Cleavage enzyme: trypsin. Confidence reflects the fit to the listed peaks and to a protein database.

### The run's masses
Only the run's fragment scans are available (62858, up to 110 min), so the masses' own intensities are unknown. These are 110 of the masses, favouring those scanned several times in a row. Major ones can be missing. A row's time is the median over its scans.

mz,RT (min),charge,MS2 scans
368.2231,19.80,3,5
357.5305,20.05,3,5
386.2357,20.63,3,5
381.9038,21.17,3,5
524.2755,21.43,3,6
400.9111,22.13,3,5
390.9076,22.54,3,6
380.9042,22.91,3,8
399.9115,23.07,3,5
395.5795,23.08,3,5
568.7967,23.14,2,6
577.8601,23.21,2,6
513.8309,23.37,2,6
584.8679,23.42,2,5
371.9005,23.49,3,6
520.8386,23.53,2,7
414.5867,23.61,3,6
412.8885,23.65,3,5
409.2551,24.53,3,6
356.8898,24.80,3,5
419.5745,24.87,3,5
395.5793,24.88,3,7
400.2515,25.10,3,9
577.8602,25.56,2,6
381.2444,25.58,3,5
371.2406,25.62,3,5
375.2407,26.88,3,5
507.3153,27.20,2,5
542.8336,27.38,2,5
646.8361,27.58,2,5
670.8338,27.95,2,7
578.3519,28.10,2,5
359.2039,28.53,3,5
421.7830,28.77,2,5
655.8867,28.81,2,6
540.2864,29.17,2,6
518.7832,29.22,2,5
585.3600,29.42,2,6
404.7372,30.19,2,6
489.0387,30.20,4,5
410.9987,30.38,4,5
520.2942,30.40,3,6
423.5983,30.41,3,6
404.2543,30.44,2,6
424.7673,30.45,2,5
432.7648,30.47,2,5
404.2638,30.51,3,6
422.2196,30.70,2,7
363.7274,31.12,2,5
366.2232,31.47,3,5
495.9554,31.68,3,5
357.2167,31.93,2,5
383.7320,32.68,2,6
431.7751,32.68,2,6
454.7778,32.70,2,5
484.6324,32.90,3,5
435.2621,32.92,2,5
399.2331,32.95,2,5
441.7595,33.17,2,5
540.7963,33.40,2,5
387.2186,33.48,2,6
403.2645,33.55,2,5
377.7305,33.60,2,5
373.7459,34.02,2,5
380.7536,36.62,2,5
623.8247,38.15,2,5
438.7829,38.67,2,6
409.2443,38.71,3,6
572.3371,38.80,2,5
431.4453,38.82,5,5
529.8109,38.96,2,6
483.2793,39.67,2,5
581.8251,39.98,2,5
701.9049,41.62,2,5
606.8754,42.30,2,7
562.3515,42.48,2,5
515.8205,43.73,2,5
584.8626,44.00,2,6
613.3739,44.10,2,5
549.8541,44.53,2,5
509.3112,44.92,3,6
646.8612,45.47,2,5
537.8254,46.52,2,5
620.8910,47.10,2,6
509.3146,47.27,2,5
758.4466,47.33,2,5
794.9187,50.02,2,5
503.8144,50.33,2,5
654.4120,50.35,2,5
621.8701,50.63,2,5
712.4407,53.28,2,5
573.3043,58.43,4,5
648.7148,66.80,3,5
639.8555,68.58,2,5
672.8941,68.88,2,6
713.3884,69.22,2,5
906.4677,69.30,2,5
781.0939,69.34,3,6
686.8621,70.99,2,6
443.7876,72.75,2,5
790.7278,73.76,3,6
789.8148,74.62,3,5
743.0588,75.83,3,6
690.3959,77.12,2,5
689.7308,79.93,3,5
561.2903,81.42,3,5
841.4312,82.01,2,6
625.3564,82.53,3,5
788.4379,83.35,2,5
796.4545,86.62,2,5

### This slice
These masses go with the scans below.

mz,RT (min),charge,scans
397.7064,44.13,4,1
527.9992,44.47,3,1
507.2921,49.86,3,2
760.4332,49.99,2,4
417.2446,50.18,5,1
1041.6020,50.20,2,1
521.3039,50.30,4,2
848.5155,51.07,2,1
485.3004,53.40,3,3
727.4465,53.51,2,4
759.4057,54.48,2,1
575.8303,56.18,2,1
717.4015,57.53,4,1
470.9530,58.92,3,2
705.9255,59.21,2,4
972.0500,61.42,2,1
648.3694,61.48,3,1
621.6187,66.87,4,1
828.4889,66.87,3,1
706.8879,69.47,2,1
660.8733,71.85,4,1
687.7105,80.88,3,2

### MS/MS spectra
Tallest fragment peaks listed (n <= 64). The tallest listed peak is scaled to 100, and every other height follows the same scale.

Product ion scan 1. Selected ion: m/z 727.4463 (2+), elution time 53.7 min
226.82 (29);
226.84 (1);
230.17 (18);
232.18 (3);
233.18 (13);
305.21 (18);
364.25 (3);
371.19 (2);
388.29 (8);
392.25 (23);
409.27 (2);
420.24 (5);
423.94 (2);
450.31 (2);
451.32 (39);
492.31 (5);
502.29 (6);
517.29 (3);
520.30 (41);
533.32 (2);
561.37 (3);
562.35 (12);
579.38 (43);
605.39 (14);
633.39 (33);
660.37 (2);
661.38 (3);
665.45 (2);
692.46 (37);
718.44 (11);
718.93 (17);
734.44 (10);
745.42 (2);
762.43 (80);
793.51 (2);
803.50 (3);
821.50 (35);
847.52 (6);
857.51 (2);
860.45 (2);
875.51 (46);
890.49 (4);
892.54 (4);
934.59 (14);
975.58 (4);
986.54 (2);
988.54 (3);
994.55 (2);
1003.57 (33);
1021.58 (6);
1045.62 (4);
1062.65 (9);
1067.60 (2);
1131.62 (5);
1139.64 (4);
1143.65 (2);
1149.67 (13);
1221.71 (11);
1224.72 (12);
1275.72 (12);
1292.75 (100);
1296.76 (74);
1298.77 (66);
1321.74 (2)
Labelled peaks:
mz,ion
305.21,tag ion
364.25,a1
371.19,QIE internal
392.25,b1
451.32,y1
492.31,a2
502.29,b2-H2O
520.30,b2
561.37,y2-H2O
562.35,y2-NH3
579.38,y2
605.39,a3
633.39,b3
692.46,y3
718.44,precursor-H2O++
718.93,precursor-NH3++
734.44,a4
762.43,b4
803.50,y4-H2O
821.50,y4
847.52,a5
857.51,b5-H2O
875.51,b5
934.59,y5
975.58,a6
986.54,b6-NH3
1003.57,b6
1045.62,y6-NH3
1062.65,y6
Possible sequences:
1. (tmtpro)-SQIEIQK(tmtpro) [99%]
Probable second peptide in the scan: (tmtpro)-DIQQTIK(tmtpro), charge 2, m/z 727.45; its peaks: b2 533.32, b3 661.38, y3 665.45, y4 793.51, b5 890.49

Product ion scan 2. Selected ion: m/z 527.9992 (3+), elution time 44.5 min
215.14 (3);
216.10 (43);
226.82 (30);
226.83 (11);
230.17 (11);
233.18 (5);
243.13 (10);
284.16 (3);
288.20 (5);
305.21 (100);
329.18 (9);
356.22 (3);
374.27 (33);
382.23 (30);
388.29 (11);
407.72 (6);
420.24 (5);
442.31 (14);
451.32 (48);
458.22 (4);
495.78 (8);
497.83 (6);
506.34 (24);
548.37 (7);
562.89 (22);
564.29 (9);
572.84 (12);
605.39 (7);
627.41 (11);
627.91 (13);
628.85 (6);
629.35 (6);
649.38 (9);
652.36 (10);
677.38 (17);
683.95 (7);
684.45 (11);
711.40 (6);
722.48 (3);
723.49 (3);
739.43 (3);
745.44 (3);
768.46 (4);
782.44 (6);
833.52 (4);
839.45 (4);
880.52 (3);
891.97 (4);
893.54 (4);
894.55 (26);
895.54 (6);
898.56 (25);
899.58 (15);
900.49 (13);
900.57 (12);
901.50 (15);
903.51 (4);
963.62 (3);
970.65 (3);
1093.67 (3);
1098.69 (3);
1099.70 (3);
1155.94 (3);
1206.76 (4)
Labelled peaks:
mz,ion
216.10,b2
305.21,tag ion
329.18,b3
356.22,IEI internal
442.31,y2++
451.32,y1
458.22,b4
497.83,y3-NH3++
506.34,y3++
562.89,y4++
627.41,y5++
627.91,y5++ isotope
683.95,y6++
Possible sequences:
1. SQIEIQK(tmtpro)K(tmtpro) [99%]

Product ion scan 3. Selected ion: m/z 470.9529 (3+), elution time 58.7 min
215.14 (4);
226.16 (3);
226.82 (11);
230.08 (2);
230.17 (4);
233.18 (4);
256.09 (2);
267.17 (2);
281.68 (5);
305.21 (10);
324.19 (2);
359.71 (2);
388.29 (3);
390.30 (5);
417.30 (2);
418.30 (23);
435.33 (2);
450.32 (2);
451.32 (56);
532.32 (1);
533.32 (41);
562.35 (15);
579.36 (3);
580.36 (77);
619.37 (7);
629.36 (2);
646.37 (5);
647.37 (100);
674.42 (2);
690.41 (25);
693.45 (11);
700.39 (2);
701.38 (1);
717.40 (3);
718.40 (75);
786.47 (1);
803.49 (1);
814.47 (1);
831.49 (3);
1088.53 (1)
Labelled peaks:
mz,ion
226.16,y1++
230.08,DN internal
281.68,y2-H2O++
305.21,tag ion
390.30,a1
418.30,b1
451.32,y1
533.32,b2
562.35,y2-H2O
580.36,y2
619.37,a3
629.36,b3-H2O
647.37,b3
690.41,a4
693.45,y3
700.39,b4-H2O
701.38,b4-NH3
718.40,b4
803.49,a5
814.47,b5-NH3
831.49,b5
Possible sequences:
1. (tmtpro)-IDNALEK(tmtpro) [99%]

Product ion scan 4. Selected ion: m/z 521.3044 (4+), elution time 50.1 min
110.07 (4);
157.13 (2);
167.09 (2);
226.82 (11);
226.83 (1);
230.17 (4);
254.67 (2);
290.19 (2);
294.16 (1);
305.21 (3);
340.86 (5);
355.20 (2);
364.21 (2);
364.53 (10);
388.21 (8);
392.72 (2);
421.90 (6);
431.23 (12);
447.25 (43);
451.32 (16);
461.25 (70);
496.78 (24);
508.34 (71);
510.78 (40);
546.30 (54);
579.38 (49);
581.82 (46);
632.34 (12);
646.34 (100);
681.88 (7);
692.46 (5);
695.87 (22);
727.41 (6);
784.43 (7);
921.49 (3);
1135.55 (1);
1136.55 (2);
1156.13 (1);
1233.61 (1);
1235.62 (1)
Labelled peaks:
mz,ion
110.07,H immonium
254.67,y2++
290.19,y3++
294.16,GHV internal
305.21,tag ion
340.86,b7+++
355.20,b4-H2O++
364.21,b4++
364.53,b8+++
388.21,b9+++
392.72,b5++
431.23,b10+++
451.32,y1
461.25,b6++
508.34,y2
510.78,b7++
546.30,b8++
579.38,y3
581.82,b9++
646.34,b10++
692.46,y4
695.87,b11++
727.41,b4
784.43,b5
921.49,b6
Possible sequences:
1. (tmtpro)-GVHEGHVAAEVIAGK(tmtpro) [99%]

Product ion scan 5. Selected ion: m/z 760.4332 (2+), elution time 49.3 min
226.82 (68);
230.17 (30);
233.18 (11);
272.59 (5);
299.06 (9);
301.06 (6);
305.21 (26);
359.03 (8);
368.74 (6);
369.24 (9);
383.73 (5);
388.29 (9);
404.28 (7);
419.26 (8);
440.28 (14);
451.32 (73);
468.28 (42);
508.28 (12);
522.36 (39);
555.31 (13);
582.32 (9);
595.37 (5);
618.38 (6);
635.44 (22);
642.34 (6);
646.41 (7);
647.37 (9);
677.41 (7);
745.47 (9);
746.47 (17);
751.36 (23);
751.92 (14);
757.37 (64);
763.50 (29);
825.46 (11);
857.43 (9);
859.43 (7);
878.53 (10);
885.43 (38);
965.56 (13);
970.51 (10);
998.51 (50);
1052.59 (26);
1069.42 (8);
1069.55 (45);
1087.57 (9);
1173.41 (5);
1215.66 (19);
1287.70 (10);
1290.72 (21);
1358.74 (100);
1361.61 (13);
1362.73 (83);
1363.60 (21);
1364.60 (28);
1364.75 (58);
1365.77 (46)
Labelled peaks:
mz,ion
305.21,tag ion
440.28,a1
451.32,y1
468.28,b1
522.36,y2
555.31,b2
635.44,y3
642.34,b3
746.47,y4-NH3
751.92,precursor-NH3++
757.37,b4
763.50,y4
857.43,a5
878.53,y5
885.43,b5
965.56,y6
970.51,a6
998.51,b6
1052.59,y7
1069.55,b7
Possible sequences:
1. (tmtpro)-YSSDQLAK(tmtpro) [99%]

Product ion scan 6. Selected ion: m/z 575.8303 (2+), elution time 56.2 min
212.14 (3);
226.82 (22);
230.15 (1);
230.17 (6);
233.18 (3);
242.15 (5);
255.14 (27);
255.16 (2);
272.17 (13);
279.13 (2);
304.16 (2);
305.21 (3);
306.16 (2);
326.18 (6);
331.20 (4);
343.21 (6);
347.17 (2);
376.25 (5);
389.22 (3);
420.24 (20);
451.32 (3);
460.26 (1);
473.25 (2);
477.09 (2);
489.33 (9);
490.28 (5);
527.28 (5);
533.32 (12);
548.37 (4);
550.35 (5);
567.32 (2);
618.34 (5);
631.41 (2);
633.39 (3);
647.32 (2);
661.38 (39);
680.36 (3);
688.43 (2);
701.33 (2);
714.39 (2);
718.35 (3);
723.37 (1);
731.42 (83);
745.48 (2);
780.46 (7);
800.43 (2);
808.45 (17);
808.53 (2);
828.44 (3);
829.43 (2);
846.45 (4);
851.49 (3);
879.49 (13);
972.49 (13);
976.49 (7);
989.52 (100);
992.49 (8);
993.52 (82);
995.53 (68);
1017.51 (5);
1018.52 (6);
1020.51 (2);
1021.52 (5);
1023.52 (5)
Labelled peaks:
mz,ion
255.14,y2-NH3
272.17,y2
305.21,tag ion
326.18,y3-NH3
343.21,y3
347.17,QFA internal
389.22,LQF internal
420.24,b1
460.26,LQFA internal
473.25,y4-NH3
490.28,y4
533.32,b2
567.32,precursor-NH3++
618.34,y5
633.39,a3
661.38,b3
714.39,y6-NH3
731.42,y6
780.46,a4
808.45,b4
851.49,a5
879.49,b5
Possible sequences:
1. (tmtpro)-DLQFAPR [99%]

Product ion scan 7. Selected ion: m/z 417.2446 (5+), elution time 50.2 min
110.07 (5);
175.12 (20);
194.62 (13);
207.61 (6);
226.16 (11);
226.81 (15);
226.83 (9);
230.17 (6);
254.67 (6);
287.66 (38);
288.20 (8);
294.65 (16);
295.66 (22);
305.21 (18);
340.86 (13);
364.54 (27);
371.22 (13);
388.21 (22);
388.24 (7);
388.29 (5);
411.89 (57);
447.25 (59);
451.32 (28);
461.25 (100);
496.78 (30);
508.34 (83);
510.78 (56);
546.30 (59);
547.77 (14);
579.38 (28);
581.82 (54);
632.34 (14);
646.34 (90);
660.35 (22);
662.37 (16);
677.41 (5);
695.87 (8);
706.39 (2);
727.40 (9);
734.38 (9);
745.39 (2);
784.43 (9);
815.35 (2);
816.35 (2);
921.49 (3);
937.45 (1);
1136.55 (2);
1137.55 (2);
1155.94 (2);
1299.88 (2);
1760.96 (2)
The same neutral mass as scan 4, at another charge and at about the same time. Shared peaks include that scan's b9++, b9+++, b10++, b11++, y1, y2, y2++ and y3.
Labelled peaks:
mz,ion
110.07,H immonium
226.16,y1++
254.67,y2++
305.21,tag ion
340.86,b7+++
364.54,b8+++
388.21,b9+++
451.32,y1
461.25,b6++
508.34,y2
510.78,b7++
546.30,b8++
579.38,y3
581.82,b9++
646.34,b10++
695.87,b11++
727.40,b4
784.43,b5
921.49,b6
Possible sequences:
1. (tmtpro)-GVHEGHVAAEVIAGK(tmtpro) [99%]

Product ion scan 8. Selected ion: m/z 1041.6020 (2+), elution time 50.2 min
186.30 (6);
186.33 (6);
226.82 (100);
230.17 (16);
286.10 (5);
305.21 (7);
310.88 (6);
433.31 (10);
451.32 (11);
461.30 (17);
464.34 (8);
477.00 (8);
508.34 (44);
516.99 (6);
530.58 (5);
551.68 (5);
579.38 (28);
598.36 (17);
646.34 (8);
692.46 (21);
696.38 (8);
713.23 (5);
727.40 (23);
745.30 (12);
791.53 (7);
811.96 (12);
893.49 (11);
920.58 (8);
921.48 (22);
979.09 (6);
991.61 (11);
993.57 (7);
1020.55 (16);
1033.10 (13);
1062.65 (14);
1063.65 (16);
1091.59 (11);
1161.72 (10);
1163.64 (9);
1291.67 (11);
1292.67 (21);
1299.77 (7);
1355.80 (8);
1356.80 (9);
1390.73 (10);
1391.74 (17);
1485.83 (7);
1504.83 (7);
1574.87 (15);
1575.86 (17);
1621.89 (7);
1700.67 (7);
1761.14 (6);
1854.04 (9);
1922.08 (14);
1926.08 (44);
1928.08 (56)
The same neutral mass as scan 4, in a different charge state and at about the same time. Shared peaks include scan 4's b4, b6, b10++, y1, y2, y3 and y4.
Labelled peaks:
mz,ion
305.21,tag ion
433.31,a2
451.32,y1
461.30,b2
508.34,y2
579.38,y3
598.36,b3
646.34,b10++
692.46,y4
727.40,b4
791.53,y5
893.49,a6
920.58,y6
921.48,b6
991.61,y7
1020.55,b7
1033.10,precursor-NH3++
1062.65,y8
1063.65,y8 isotope
1091.59,b8
1161.72,y9
1291.67,b10
1355.80,y11
1356.80,y11 isotope
1390.73,b11
1485.83,b12-H2O
1574.87,b13
1575.86,b13 isotope
1621.89,y13
Possible sequences:
1. (tmtpro)-GVHEGHVAAEVIAGK(tmtpro) [99%]

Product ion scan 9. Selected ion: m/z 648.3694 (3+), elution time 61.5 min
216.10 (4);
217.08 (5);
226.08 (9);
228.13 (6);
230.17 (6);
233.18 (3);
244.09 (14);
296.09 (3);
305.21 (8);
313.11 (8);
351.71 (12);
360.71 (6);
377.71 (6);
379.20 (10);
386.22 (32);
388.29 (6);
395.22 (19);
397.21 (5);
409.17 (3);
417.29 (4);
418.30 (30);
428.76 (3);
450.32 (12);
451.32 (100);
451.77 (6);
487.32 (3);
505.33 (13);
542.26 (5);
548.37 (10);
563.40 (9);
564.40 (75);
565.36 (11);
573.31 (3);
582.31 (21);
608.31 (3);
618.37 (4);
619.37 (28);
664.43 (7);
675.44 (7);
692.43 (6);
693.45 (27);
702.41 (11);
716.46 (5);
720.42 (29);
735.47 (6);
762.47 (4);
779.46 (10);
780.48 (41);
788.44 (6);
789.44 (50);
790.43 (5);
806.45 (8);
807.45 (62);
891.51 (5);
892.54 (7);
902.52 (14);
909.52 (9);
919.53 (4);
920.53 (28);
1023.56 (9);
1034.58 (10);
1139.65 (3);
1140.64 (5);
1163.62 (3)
Labelled peaks:
mz,ion
216.10,NT internal
217.08,ES internal
226.08,NE-H2O internal
228.13,LN internal
244.09,NE internal
305.21,tag ion
418.30,b1
451.32,y1
487.32,b2-H2O
505.33,b2
564.40,y2
619.37,b3
675.44,y3-H2O
693.45,y3
702.41,b4-H2O
720.42,b4
762.47,y4-H2O
780.48,y4
789.44,b5-H2O
807.45,b5
891.51,y5-H2O
892.54,a6
902.52,b6-H2O
909.52,y5
920.53,b6
1023.56,y6
1034.58,b7
1163.62,b8
Possible sequences:
1. (tmtpro)-ISNTSLNESELK(tmtpro) [99%]

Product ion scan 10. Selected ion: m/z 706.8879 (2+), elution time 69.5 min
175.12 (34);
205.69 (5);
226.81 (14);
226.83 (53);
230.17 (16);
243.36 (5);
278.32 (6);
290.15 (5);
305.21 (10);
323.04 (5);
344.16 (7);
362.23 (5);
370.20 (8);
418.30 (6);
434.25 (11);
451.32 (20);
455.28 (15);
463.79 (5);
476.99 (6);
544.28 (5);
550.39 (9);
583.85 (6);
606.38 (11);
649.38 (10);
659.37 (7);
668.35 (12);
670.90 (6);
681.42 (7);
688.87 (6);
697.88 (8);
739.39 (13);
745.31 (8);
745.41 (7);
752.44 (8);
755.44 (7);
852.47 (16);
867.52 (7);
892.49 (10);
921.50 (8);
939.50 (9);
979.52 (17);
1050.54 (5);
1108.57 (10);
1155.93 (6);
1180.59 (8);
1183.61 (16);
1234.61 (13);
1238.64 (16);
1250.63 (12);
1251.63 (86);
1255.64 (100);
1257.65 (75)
Labelled peaks:
mz,ion
175.12,y1
290.15,y2
305.21,tag ion
344.16,y3-NH3
434.25,b1
544.28,y5-NH3
668.35,b3
697.88,precursor-H2O++
739.39,b4
745.41,y7
852.47,b5
892.49,y8
921.50,b6-H2O
939.50,b6
979.52,y9
1238.64,b9
Possible sequences:
1. (tmtpro)-ESFALSLADR [99%]

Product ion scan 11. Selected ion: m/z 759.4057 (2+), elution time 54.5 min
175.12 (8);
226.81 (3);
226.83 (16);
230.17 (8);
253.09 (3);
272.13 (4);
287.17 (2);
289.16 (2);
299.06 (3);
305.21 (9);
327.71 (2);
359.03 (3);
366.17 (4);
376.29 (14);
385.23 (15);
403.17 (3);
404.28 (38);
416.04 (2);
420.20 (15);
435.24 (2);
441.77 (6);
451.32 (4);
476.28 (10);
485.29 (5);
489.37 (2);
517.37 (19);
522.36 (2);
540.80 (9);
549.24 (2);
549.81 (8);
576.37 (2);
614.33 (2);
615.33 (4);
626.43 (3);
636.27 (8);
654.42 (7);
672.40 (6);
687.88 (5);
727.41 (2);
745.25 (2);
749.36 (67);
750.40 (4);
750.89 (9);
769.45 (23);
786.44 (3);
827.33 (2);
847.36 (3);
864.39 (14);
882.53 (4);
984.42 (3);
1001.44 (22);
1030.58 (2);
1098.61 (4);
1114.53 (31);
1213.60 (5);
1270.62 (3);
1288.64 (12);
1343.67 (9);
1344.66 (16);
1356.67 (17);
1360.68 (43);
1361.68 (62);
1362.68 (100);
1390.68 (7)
Labelled peaks:
mz,ion
175.12,y1
253.09,HD internal
272.13,y2-NH3
289.16,y2
305.21,tag ion
366.17,y6-H2O++
376.29,a1
403.17,y3-NH3
404.28,b1
420.20,y3
441.77,b5++
476.28,b6-H2O++
485.29,b6++
489.37,a2
517.37,b2
540.80,b7-H2O++
549.24,y4
549.81,b7++
615.33,b8++
626.43,a3
636.27,y5
654.42,b3
749.36,y6
750.40,precursor-H2O++
750.89,precursor-NH3++
769.45,b4
847.36,y7-NH3
864.39,y7
882.53,b5
984.42,y8-NH3
1001.44,y8
1098.61,b7
1114.53,y9
Possible sequences:
1. (tmtpro)-VIHDISEMNR [99%]

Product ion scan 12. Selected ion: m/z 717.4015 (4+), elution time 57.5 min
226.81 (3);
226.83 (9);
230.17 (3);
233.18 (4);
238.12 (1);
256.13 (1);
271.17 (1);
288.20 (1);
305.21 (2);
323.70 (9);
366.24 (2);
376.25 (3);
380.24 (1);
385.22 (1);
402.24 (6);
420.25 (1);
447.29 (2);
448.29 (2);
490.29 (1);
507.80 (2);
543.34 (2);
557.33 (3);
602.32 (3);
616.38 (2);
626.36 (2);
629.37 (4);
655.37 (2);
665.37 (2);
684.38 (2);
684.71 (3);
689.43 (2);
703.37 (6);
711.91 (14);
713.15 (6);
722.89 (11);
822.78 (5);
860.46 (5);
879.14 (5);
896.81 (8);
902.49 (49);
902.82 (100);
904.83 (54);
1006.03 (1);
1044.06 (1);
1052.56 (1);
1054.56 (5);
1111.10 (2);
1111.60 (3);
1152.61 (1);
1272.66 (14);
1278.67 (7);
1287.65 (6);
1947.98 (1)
Labelled peaks:
mz,ion
238.12,PAS-H2O internal
256.13,PAS internal
271.17,y2-NH3
288.20,y2
305.21,tag ion
323.70,b4++
376.25,b1
380.24,b5++
385.22,y3-NH3
402.24,y3
420.25,b6-NH3++
490.29,b3
507.80,b8++
557.33,b9++
602.32,y5
626.36,b13+++
629.37,b4-NH3
655.37,b14+++
665.37,b11++
684.38,b15+++
684.71,b15+++ isotope
703.37,y6
711.91,y10++
713.15,precursor-NH3++++
722.89,b12++
860.46,b20+++
1006.03,y16++
1054.56,y17++
1111.10,y18++
1111.60,y18++ isotope
Possible sequences:
1. (tmtpro)-AGGRLPASVSEDK(tmtpro)SSLTAENLR [99%]

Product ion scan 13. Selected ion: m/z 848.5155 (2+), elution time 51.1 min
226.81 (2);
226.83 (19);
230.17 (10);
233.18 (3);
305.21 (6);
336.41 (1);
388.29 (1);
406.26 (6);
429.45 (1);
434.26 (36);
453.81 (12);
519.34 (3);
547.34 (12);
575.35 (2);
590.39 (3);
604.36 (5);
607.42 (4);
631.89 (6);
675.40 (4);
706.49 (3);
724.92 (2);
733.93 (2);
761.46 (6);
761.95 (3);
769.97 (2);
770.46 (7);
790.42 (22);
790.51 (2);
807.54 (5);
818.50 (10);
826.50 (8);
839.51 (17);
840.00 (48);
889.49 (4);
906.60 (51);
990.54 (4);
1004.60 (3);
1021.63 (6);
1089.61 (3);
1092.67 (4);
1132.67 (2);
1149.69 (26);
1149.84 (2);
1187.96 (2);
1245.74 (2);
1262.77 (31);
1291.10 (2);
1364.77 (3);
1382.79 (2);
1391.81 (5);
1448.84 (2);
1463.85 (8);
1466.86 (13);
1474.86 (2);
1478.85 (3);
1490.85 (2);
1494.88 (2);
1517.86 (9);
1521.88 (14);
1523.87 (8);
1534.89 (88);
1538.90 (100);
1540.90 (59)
Labelled peaks:
mz,ion
305.21,tag ion
406.26,a1
434.26,b1
453.81,y5++
519.34,a2
547.34,b2
575.35,y8++
590.39,y2-NH3
604.36,b3
607.42,y2
631.89,y9++
675.40,b4
706.49,y3
761.46,b9++
790.42,b5
790.51,y4-NH3
807.54,y4
839.51,precursor-H2O++
840.00,precursor-NH3++
889.49,b6
906.60,y5
990.54,b7
1004.60,y6-NH3
1021.63,y6
1089.61,b8
1092.67,y7
1132.67,y8-NH3
1149.69,y8
1245.74,y9-NH3
1262.77,y9
Possible sequences:
1. (tmtpro)-EIGADVTVK(tmtpro)R [99%]

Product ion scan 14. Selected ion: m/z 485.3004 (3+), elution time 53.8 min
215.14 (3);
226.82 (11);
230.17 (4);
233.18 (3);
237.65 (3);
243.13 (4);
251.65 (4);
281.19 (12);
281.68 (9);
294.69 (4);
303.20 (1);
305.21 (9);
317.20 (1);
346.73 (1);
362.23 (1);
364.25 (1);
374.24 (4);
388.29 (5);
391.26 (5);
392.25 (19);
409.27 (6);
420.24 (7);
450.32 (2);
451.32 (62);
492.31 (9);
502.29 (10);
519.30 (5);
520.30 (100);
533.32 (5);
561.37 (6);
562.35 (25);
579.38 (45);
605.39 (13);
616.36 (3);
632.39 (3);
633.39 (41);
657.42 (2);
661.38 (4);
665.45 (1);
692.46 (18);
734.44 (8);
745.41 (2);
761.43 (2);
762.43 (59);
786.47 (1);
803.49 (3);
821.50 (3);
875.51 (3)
Same neutral mass as scan 1, at another charge and at about the same time. Recurring here: scan 1's b2, b3, b4, b5, y1, y2, y3 and y4.
Labelled peaks:
mz,ion
215.14,IE-CO internal
243.13,IE internal
281.68,y2-NH3++
305.21,tag ion
346.73,y3++
364.25,a1
392.25,b1
451.32,y1
492.31,a2
502.29,b2-H2O
520.30,b2
561.37,y2-H2O
562.35,y2-NH3
579.38,y2
605.39,a3
616.36,b3-NH3
633.39,b3
692.46,y3
734.44,a4
745.41,b4-NH3
762.43,b4
803.49,y4-H2O
821.50,y4
875.51,b5
Possible sequences:
1. (tmtpro)-SQIEIQK(tmtpro) [99%]

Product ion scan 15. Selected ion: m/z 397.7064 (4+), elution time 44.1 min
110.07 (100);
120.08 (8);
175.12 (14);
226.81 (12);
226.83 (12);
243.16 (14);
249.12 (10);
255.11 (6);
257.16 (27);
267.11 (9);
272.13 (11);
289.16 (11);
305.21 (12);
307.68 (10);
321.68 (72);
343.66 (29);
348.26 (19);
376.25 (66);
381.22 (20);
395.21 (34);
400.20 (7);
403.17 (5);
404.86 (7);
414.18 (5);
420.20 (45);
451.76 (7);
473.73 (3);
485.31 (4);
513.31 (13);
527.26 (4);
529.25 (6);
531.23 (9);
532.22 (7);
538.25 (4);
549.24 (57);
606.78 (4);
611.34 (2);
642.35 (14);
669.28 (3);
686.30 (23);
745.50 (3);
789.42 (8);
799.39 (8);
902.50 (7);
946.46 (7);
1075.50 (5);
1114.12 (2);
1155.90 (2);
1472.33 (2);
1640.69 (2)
Labelled peaks:
mz,ion
110.07,H immonium
120.08,F immonium
175.12,y1
257.16,b2++
267.11,HE internal
272.13,y2-NH3
289.16,y2
305.21,tag ion
321.68,b3++
343.66,y5++
348.26,a1
376.25,b1
395.21,b4++
400.20,y6++
403.17,y3-NH3
404.86,y9+++
414.18,HEF internal
420.20,y3
451.76,b5++
473.73,y7++
485.31,a2
513.31,b2
527.26,HEFL internal
529.25,y8-H2O++
531.23,y4-H2O
532.22,y4-NH3
538.25,y8++
549.24,y4
606.78,y9++
642.35,b3
669.28,y5-NH3
686.30,y5
789.42,b4
799.39,y6
902.50,b5
946.46,y7
1075.50,y8
Possible sequences:
1. (tmtpro)-AHEFLHEMNR [99%]

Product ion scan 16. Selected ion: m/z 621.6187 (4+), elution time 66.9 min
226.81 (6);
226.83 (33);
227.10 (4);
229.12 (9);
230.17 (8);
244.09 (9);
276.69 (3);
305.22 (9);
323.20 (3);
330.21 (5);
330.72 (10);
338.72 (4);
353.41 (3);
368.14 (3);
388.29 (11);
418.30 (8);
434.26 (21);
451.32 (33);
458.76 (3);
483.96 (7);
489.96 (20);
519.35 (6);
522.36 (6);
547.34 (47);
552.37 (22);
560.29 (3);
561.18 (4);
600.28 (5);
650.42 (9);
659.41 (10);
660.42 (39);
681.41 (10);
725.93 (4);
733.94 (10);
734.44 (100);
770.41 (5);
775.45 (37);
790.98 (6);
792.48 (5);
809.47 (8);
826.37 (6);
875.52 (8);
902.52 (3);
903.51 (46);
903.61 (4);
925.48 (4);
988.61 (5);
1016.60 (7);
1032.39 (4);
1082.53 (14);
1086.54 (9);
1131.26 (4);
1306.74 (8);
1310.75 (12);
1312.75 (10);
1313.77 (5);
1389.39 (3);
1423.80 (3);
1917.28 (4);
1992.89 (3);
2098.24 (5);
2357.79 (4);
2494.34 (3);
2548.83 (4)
Labelled peaks:
mz,ion
227.10,PE internal
229.12,LD internal
244.09,DQ internal
276.69,y2++
305.22,tag ion
434.26,b1
451.32,y1
489.96,y7+++
519.35,a2
547.34,b2
552.37,y2
659.41,PEK(tmtpro) internal
660.42,b3
681.41,y3
734.44,y7++
775.45,b4
790.98,y8++
809.47,y4
875.52,a5
903.51,b5
1016.60,b6
Possible sequences:
1. (tmtpro)-EILDQLPEK(tmtpro)QETK(tmtpro) [99%]

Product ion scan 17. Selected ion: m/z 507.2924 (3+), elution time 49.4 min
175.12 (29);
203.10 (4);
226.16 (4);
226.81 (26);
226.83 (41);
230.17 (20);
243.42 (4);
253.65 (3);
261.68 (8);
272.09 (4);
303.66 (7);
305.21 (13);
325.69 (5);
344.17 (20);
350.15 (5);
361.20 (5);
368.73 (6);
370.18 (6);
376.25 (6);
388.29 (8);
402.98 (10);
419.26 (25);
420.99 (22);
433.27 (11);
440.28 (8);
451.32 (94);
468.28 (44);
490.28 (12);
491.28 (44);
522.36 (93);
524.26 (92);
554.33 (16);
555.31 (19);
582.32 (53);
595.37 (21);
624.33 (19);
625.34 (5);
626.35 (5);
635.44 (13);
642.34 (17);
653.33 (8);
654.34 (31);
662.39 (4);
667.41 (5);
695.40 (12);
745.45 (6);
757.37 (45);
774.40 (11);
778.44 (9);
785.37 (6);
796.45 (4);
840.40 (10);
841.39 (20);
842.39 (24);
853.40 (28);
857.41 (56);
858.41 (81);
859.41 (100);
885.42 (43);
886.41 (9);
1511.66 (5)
The same neutral mass as scan 5, in a different charge state and at about the same time. Recurring here: scan 5's b1, b2, b3, b4, b5, y1, y2 and y3.
Labelled peaks:
mz,ion
226.16,y1++
261.68,y2++
305.21,tag ion
440.28,a1
451.32,y1
468.28,b1
522.36,y2
555.31,b2
624.33,b3-H2O
635.44,y3
642.34,b3
757.37,b4
885.42,b5
Possible sequences:
1. (tmtpro)-YSSDQLAK(tmtpro) [99%]

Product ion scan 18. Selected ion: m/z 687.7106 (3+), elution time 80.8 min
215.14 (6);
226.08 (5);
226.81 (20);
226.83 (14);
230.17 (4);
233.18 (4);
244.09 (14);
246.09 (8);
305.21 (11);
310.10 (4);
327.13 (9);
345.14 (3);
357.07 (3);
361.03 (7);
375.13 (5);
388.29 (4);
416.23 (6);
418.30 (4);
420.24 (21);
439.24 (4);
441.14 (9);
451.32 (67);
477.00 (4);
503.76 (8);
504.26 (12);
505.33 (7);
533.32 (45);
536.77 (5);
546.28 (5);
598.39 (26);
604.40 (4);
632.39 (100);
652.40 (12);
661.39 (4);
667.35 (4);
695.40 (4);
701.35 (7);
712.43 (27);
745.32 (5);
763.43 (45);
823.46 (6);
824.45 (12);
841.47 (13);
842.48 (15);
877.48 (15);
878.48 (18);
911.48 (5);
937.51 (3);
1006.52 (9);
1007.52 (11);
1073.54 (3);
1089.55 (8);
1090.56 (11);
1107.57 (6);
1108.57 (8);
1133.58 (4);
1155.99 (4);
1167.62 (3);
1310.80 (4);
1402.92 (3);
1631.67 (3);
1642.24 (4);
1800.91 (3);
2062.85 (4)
Labelled peaks:
mz,ion
215.14,TL internal
226.08,NE-H2O internal
244.09,NE internal
246.09,MN internal
305.21,tag ion
327.13,NET-H2O internal
345.14,NET internal
375.13,MNE internal
420.24,b1
451.32,y1
505.33,a2
533.32,b2
598.39,y2
604.40,a3
632.39,b3
695.40,y3-NH3
712.43,y3
763.43,b4
823.46,y4-H2O
824.45,y4-NH3
841.47,y4
877.48,b5
1006.52,b6
1007.52,b6 isotope
1089.55,b7-H2O
1107.57,b7
1108.57,b7 isotope
1167.62,y7-NH3
Possible sequences:
1. (tmtpro)-DIVMNETLENFK(tmtpro) [99%]

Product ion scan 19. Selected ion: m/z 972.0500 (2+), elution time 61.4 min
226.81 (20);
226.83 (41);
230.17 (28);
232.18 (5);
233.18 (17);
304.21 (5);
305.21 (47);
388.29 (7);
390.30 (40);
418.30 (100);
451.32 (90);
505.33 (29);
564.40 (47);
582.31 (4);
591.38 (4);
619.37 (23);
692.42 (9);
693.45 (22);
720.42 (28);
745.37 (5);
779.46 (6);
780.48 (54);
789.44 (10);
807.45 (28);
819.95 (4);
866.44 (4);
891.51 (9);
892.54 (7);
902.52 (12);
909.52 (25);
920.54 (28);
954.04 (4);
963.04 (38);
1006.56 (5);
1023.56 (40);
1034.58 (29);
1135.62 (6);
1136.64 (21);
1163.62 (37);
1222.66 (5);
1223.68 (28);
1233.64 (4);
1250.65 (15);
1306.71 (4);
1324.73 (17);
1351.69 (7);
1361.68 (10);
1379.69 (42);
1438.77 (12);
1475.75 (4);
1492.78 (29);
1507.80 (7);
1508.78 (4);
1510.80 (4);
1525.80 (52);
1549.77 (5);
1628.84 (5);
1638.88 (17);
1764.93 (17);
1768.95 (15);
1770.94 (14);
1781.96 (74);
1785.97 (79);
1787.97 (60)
Same neutral mass as scan 9, in a different charge state and at about the same time. Shared peaks include scan 9's b7, b8, y1, y2, y3, y4, y5 and y6.
Labelled peaks:
mz,ion
305.21,tag ion
390.30,a1
418.30,b1
451.32,y1
505.33,b2
564.40,y2
591.38,a3
619.37,b3
692.42,a4
693.45,y3
720.42,b4
779.46,a5
780.48,y4
789.44,b5-H2O
807.45,b5
891.51,y5-H2O
892.54,a6
902.52,b6-H2O
909.52,y5
920.54,b6
963.04,precursor-H2O++
1023.56,y6
1034.58,b7
1135.62,a8
1136.64,y7
1163.62,b8
1222.66,a9
1223.68,y8
1250.65,b9
1306.71,y9-H2O
1324.73,y9
1351.69,a10
1361.68,b10-H2O
1379.69,b10
1438.77,y10
1475.75,b11-NH3
1492.78,b11
1507.80,y11-H2O
1508.78,y11-NH3
1525.80,y11
Possible sequences:
1. (tmtpro)-ISNTSLNESELK(tmtpro) [99%]

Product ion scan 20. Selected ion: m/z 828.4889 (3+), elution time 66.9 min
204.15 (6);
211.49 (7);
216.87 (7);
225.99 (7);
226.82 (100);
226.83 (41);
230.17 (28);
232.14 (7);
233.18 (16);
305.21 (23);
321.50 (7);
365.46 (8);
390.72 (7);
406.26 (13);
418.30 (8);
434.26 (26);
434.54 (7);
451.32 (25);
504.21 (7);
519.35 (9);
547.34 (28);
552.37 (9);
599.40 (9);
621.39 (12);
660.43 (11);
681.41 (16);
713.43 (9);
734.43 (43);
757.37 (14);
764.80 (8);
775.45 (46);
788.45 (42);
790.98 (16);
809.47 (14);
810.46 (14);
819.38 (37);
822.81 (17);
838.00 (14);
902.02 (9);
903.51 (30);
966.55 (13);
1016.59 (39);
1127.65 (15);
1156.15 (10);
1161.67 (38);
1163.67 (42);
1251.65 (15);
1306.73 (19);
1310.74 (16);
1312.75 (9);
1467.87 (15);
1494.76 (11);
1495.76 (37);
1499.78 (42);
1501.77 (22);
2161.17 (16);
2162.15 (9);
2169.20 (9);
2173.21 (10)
The same neutral mass as scan 16, in a different charge state and at about the same time. The peaks in common include that scan's b5, b6, y1, y2, y3, y4, y7++ and y8++.
Labelled peaks:
mz,ion
305.21,tag ion
406.26,a1
434.26,b1
451.32,y1
519.35,a2
547.34,b2
552.37,y2
621.39,y5++
660.43,b3
681.41,y3
734.43,y7++
775.45,b4
790.98,y8++
809.47,y4
822.81,precursor-NH3+++
838.00,b9++
902.02,b10++
903.51,b5
966.55,b11++
1016.59,b6
1467.87,y7
Possible sequences:
1. (tmtpro)-EILDQLPEK(tmtpro)QETK(tmtpro) [99%]

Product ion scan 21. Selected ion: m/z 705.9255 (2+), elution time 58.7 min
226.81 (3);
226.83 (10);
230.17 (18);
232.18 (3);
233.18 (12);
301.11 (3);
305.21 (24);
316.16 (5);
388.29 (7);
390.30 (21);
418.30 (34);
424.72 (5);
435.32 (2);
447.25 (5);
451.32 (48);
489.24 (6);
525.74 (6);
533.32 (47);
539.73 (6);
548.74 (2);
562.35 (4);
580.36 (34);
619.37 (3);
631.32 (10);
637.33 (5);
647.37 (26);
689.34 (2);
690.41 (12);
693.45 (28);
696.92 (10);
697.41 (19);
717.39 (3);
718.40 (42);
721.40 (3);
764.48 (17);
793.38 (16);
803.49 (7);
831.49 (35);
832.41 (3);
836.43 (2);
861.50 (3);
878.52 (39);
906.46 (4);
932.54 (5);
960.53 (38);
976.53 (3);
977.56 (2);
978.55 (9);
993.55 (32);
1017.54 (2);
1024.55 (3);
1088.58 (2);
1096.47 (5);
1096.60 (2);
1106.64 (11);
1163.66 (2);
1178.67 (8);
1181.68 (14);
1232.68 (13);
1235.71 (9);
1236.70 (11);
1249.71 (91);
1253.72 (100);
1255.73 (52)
Same neutral mass as scan 3, at another charge and at about the same time. The peaks in common include that scan's b1, b2, b3, b4, b5, y1, y2 and y3.
Labelled peaks:
mz,ion
301.11,DNA internal
305.21,tag ion
390.30,a1
418.30,b1
451.32,y1
533.32,b2
562.35,y2-H2O
580.36,y2
619.37,a3
647.37,b3
690.41,a4
693.45,y3
696.92,precursor-H2O++
697.41,precursor-NH3++
718.40,b4
764.48,y4
803.49,a5
831.49,b5
861.50,y5-NH3
878.52,y5
932.54,a6
960.53,b6
976.53,y6-NH3
993.55,y6
Possible sequences:
1. (tmtpro)-IDNALEK(tmtpro) [99%]

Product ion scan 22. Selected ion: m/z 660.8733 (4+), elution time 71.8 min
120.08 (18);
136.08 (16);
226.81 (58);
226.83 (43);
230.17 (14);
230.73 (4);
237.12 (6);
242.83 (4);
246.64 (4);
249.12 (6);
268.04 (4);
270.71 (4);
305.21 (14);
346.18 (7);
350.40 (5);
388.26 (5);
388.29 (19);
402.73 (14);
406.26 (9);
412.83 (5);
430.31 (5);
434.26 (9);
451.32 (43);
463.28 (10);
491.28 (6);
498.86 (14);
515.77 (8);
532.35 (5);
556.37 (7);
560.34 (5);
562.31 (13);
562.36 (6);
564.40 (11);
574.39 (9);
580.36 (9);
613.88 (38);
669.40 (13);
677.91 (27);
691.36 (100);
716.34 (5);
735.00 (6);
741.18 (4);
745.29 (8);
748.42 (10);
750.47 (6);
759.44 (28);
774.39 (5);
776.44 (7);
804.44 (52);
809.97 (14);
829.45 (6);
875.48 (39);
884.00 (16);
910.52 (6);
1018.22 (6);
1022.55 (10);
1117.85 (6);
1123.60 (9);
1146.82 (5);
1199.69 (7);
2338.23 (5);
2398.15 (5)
Labelled peaks:
mz,ion
120.08,F immonium
136.08,Y immonium
249.12,FT internal
305.21,tag ion
406.26,a1
434.26,b1
451.32,y1
463.28,a2
491.28,b2
498.86,y3++
556.37,y4++
562.31,b3
564.40,y2
613.88,y5++
669.40,y6-NH3++
677.91,y6++
691.36,b4
759.44,y7++
804.44,b5
809.97,y8++
875.48,b6
1022.55,b7
1123.60,b8
Possible sequences:
1. (tmtpro)-EGAELAFTYQN(deam)DK(tmtpro)LK(tmtpro) [95%]

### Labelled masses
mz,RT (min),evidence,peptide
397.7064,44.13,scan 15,(tmtpro)-AHEFLHEMNR
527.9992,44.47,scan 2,SQIEIQK(tmtpro)K(tmtpro)
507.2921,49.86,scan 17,(tmtpro)-YSSDQLAK(tmtpro)
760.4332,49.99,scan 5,(tmtpro)-YSSDQLAK(tmtpro)
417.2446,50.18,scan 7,(tmtpro)-GVHEGHVAAEVIAGK(tmtpro)
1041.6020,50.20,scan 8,(tmtpro)-GVHEGHVAAEVIAGK(tmtpro)
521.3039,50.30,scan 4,(tmtpro)-GVHEGHVAAEVIAGK(tmtpro)
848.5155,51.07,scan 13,(tmtpro)-EIGADVTVK(tmtpro)R
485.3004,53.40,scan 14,(tmtpro)-SQIEIQK(tmtpro)
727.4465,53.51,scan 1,(tmtpro)-SQIEIQK(tmtpro)
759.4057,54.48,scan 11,(tmtpro)-VIHDISEMNR
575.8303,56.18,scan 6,(tmtpro)-DLQFAPR
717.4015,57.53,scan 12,(tmtpro)-AGGRLPASVSEDK(tmtpro)SSLTAENLR
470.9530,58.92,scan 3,(tmtpro)-IDNALEK(tmtpro)
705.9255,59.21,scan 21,(tmtpro)-IDNALEK(tmtpro)
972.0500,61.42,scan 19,(tmtpro)-ISNTSLNESELK(tmtpro)
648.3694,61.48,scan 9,(tmtpro)-ISNTSLNESELK(tmtpro)
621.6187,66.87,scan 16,(tmtpro)-EILDQLPEK(tmtpro)QETK(tmtpro)
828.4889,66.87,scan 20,(tmtpro)-EILDQLPEK(tmtpro)QETK(tmtpro)
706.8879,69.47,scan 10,(tmtpro)-ESFALSLADR
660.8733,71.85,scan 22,(tmtpro)-EGAELAFTYQN(deam)DK(tmtpro)LK(tmtpro)
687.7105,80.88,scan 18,(tmtpro)-DIVMNETLENFK(tmtpro)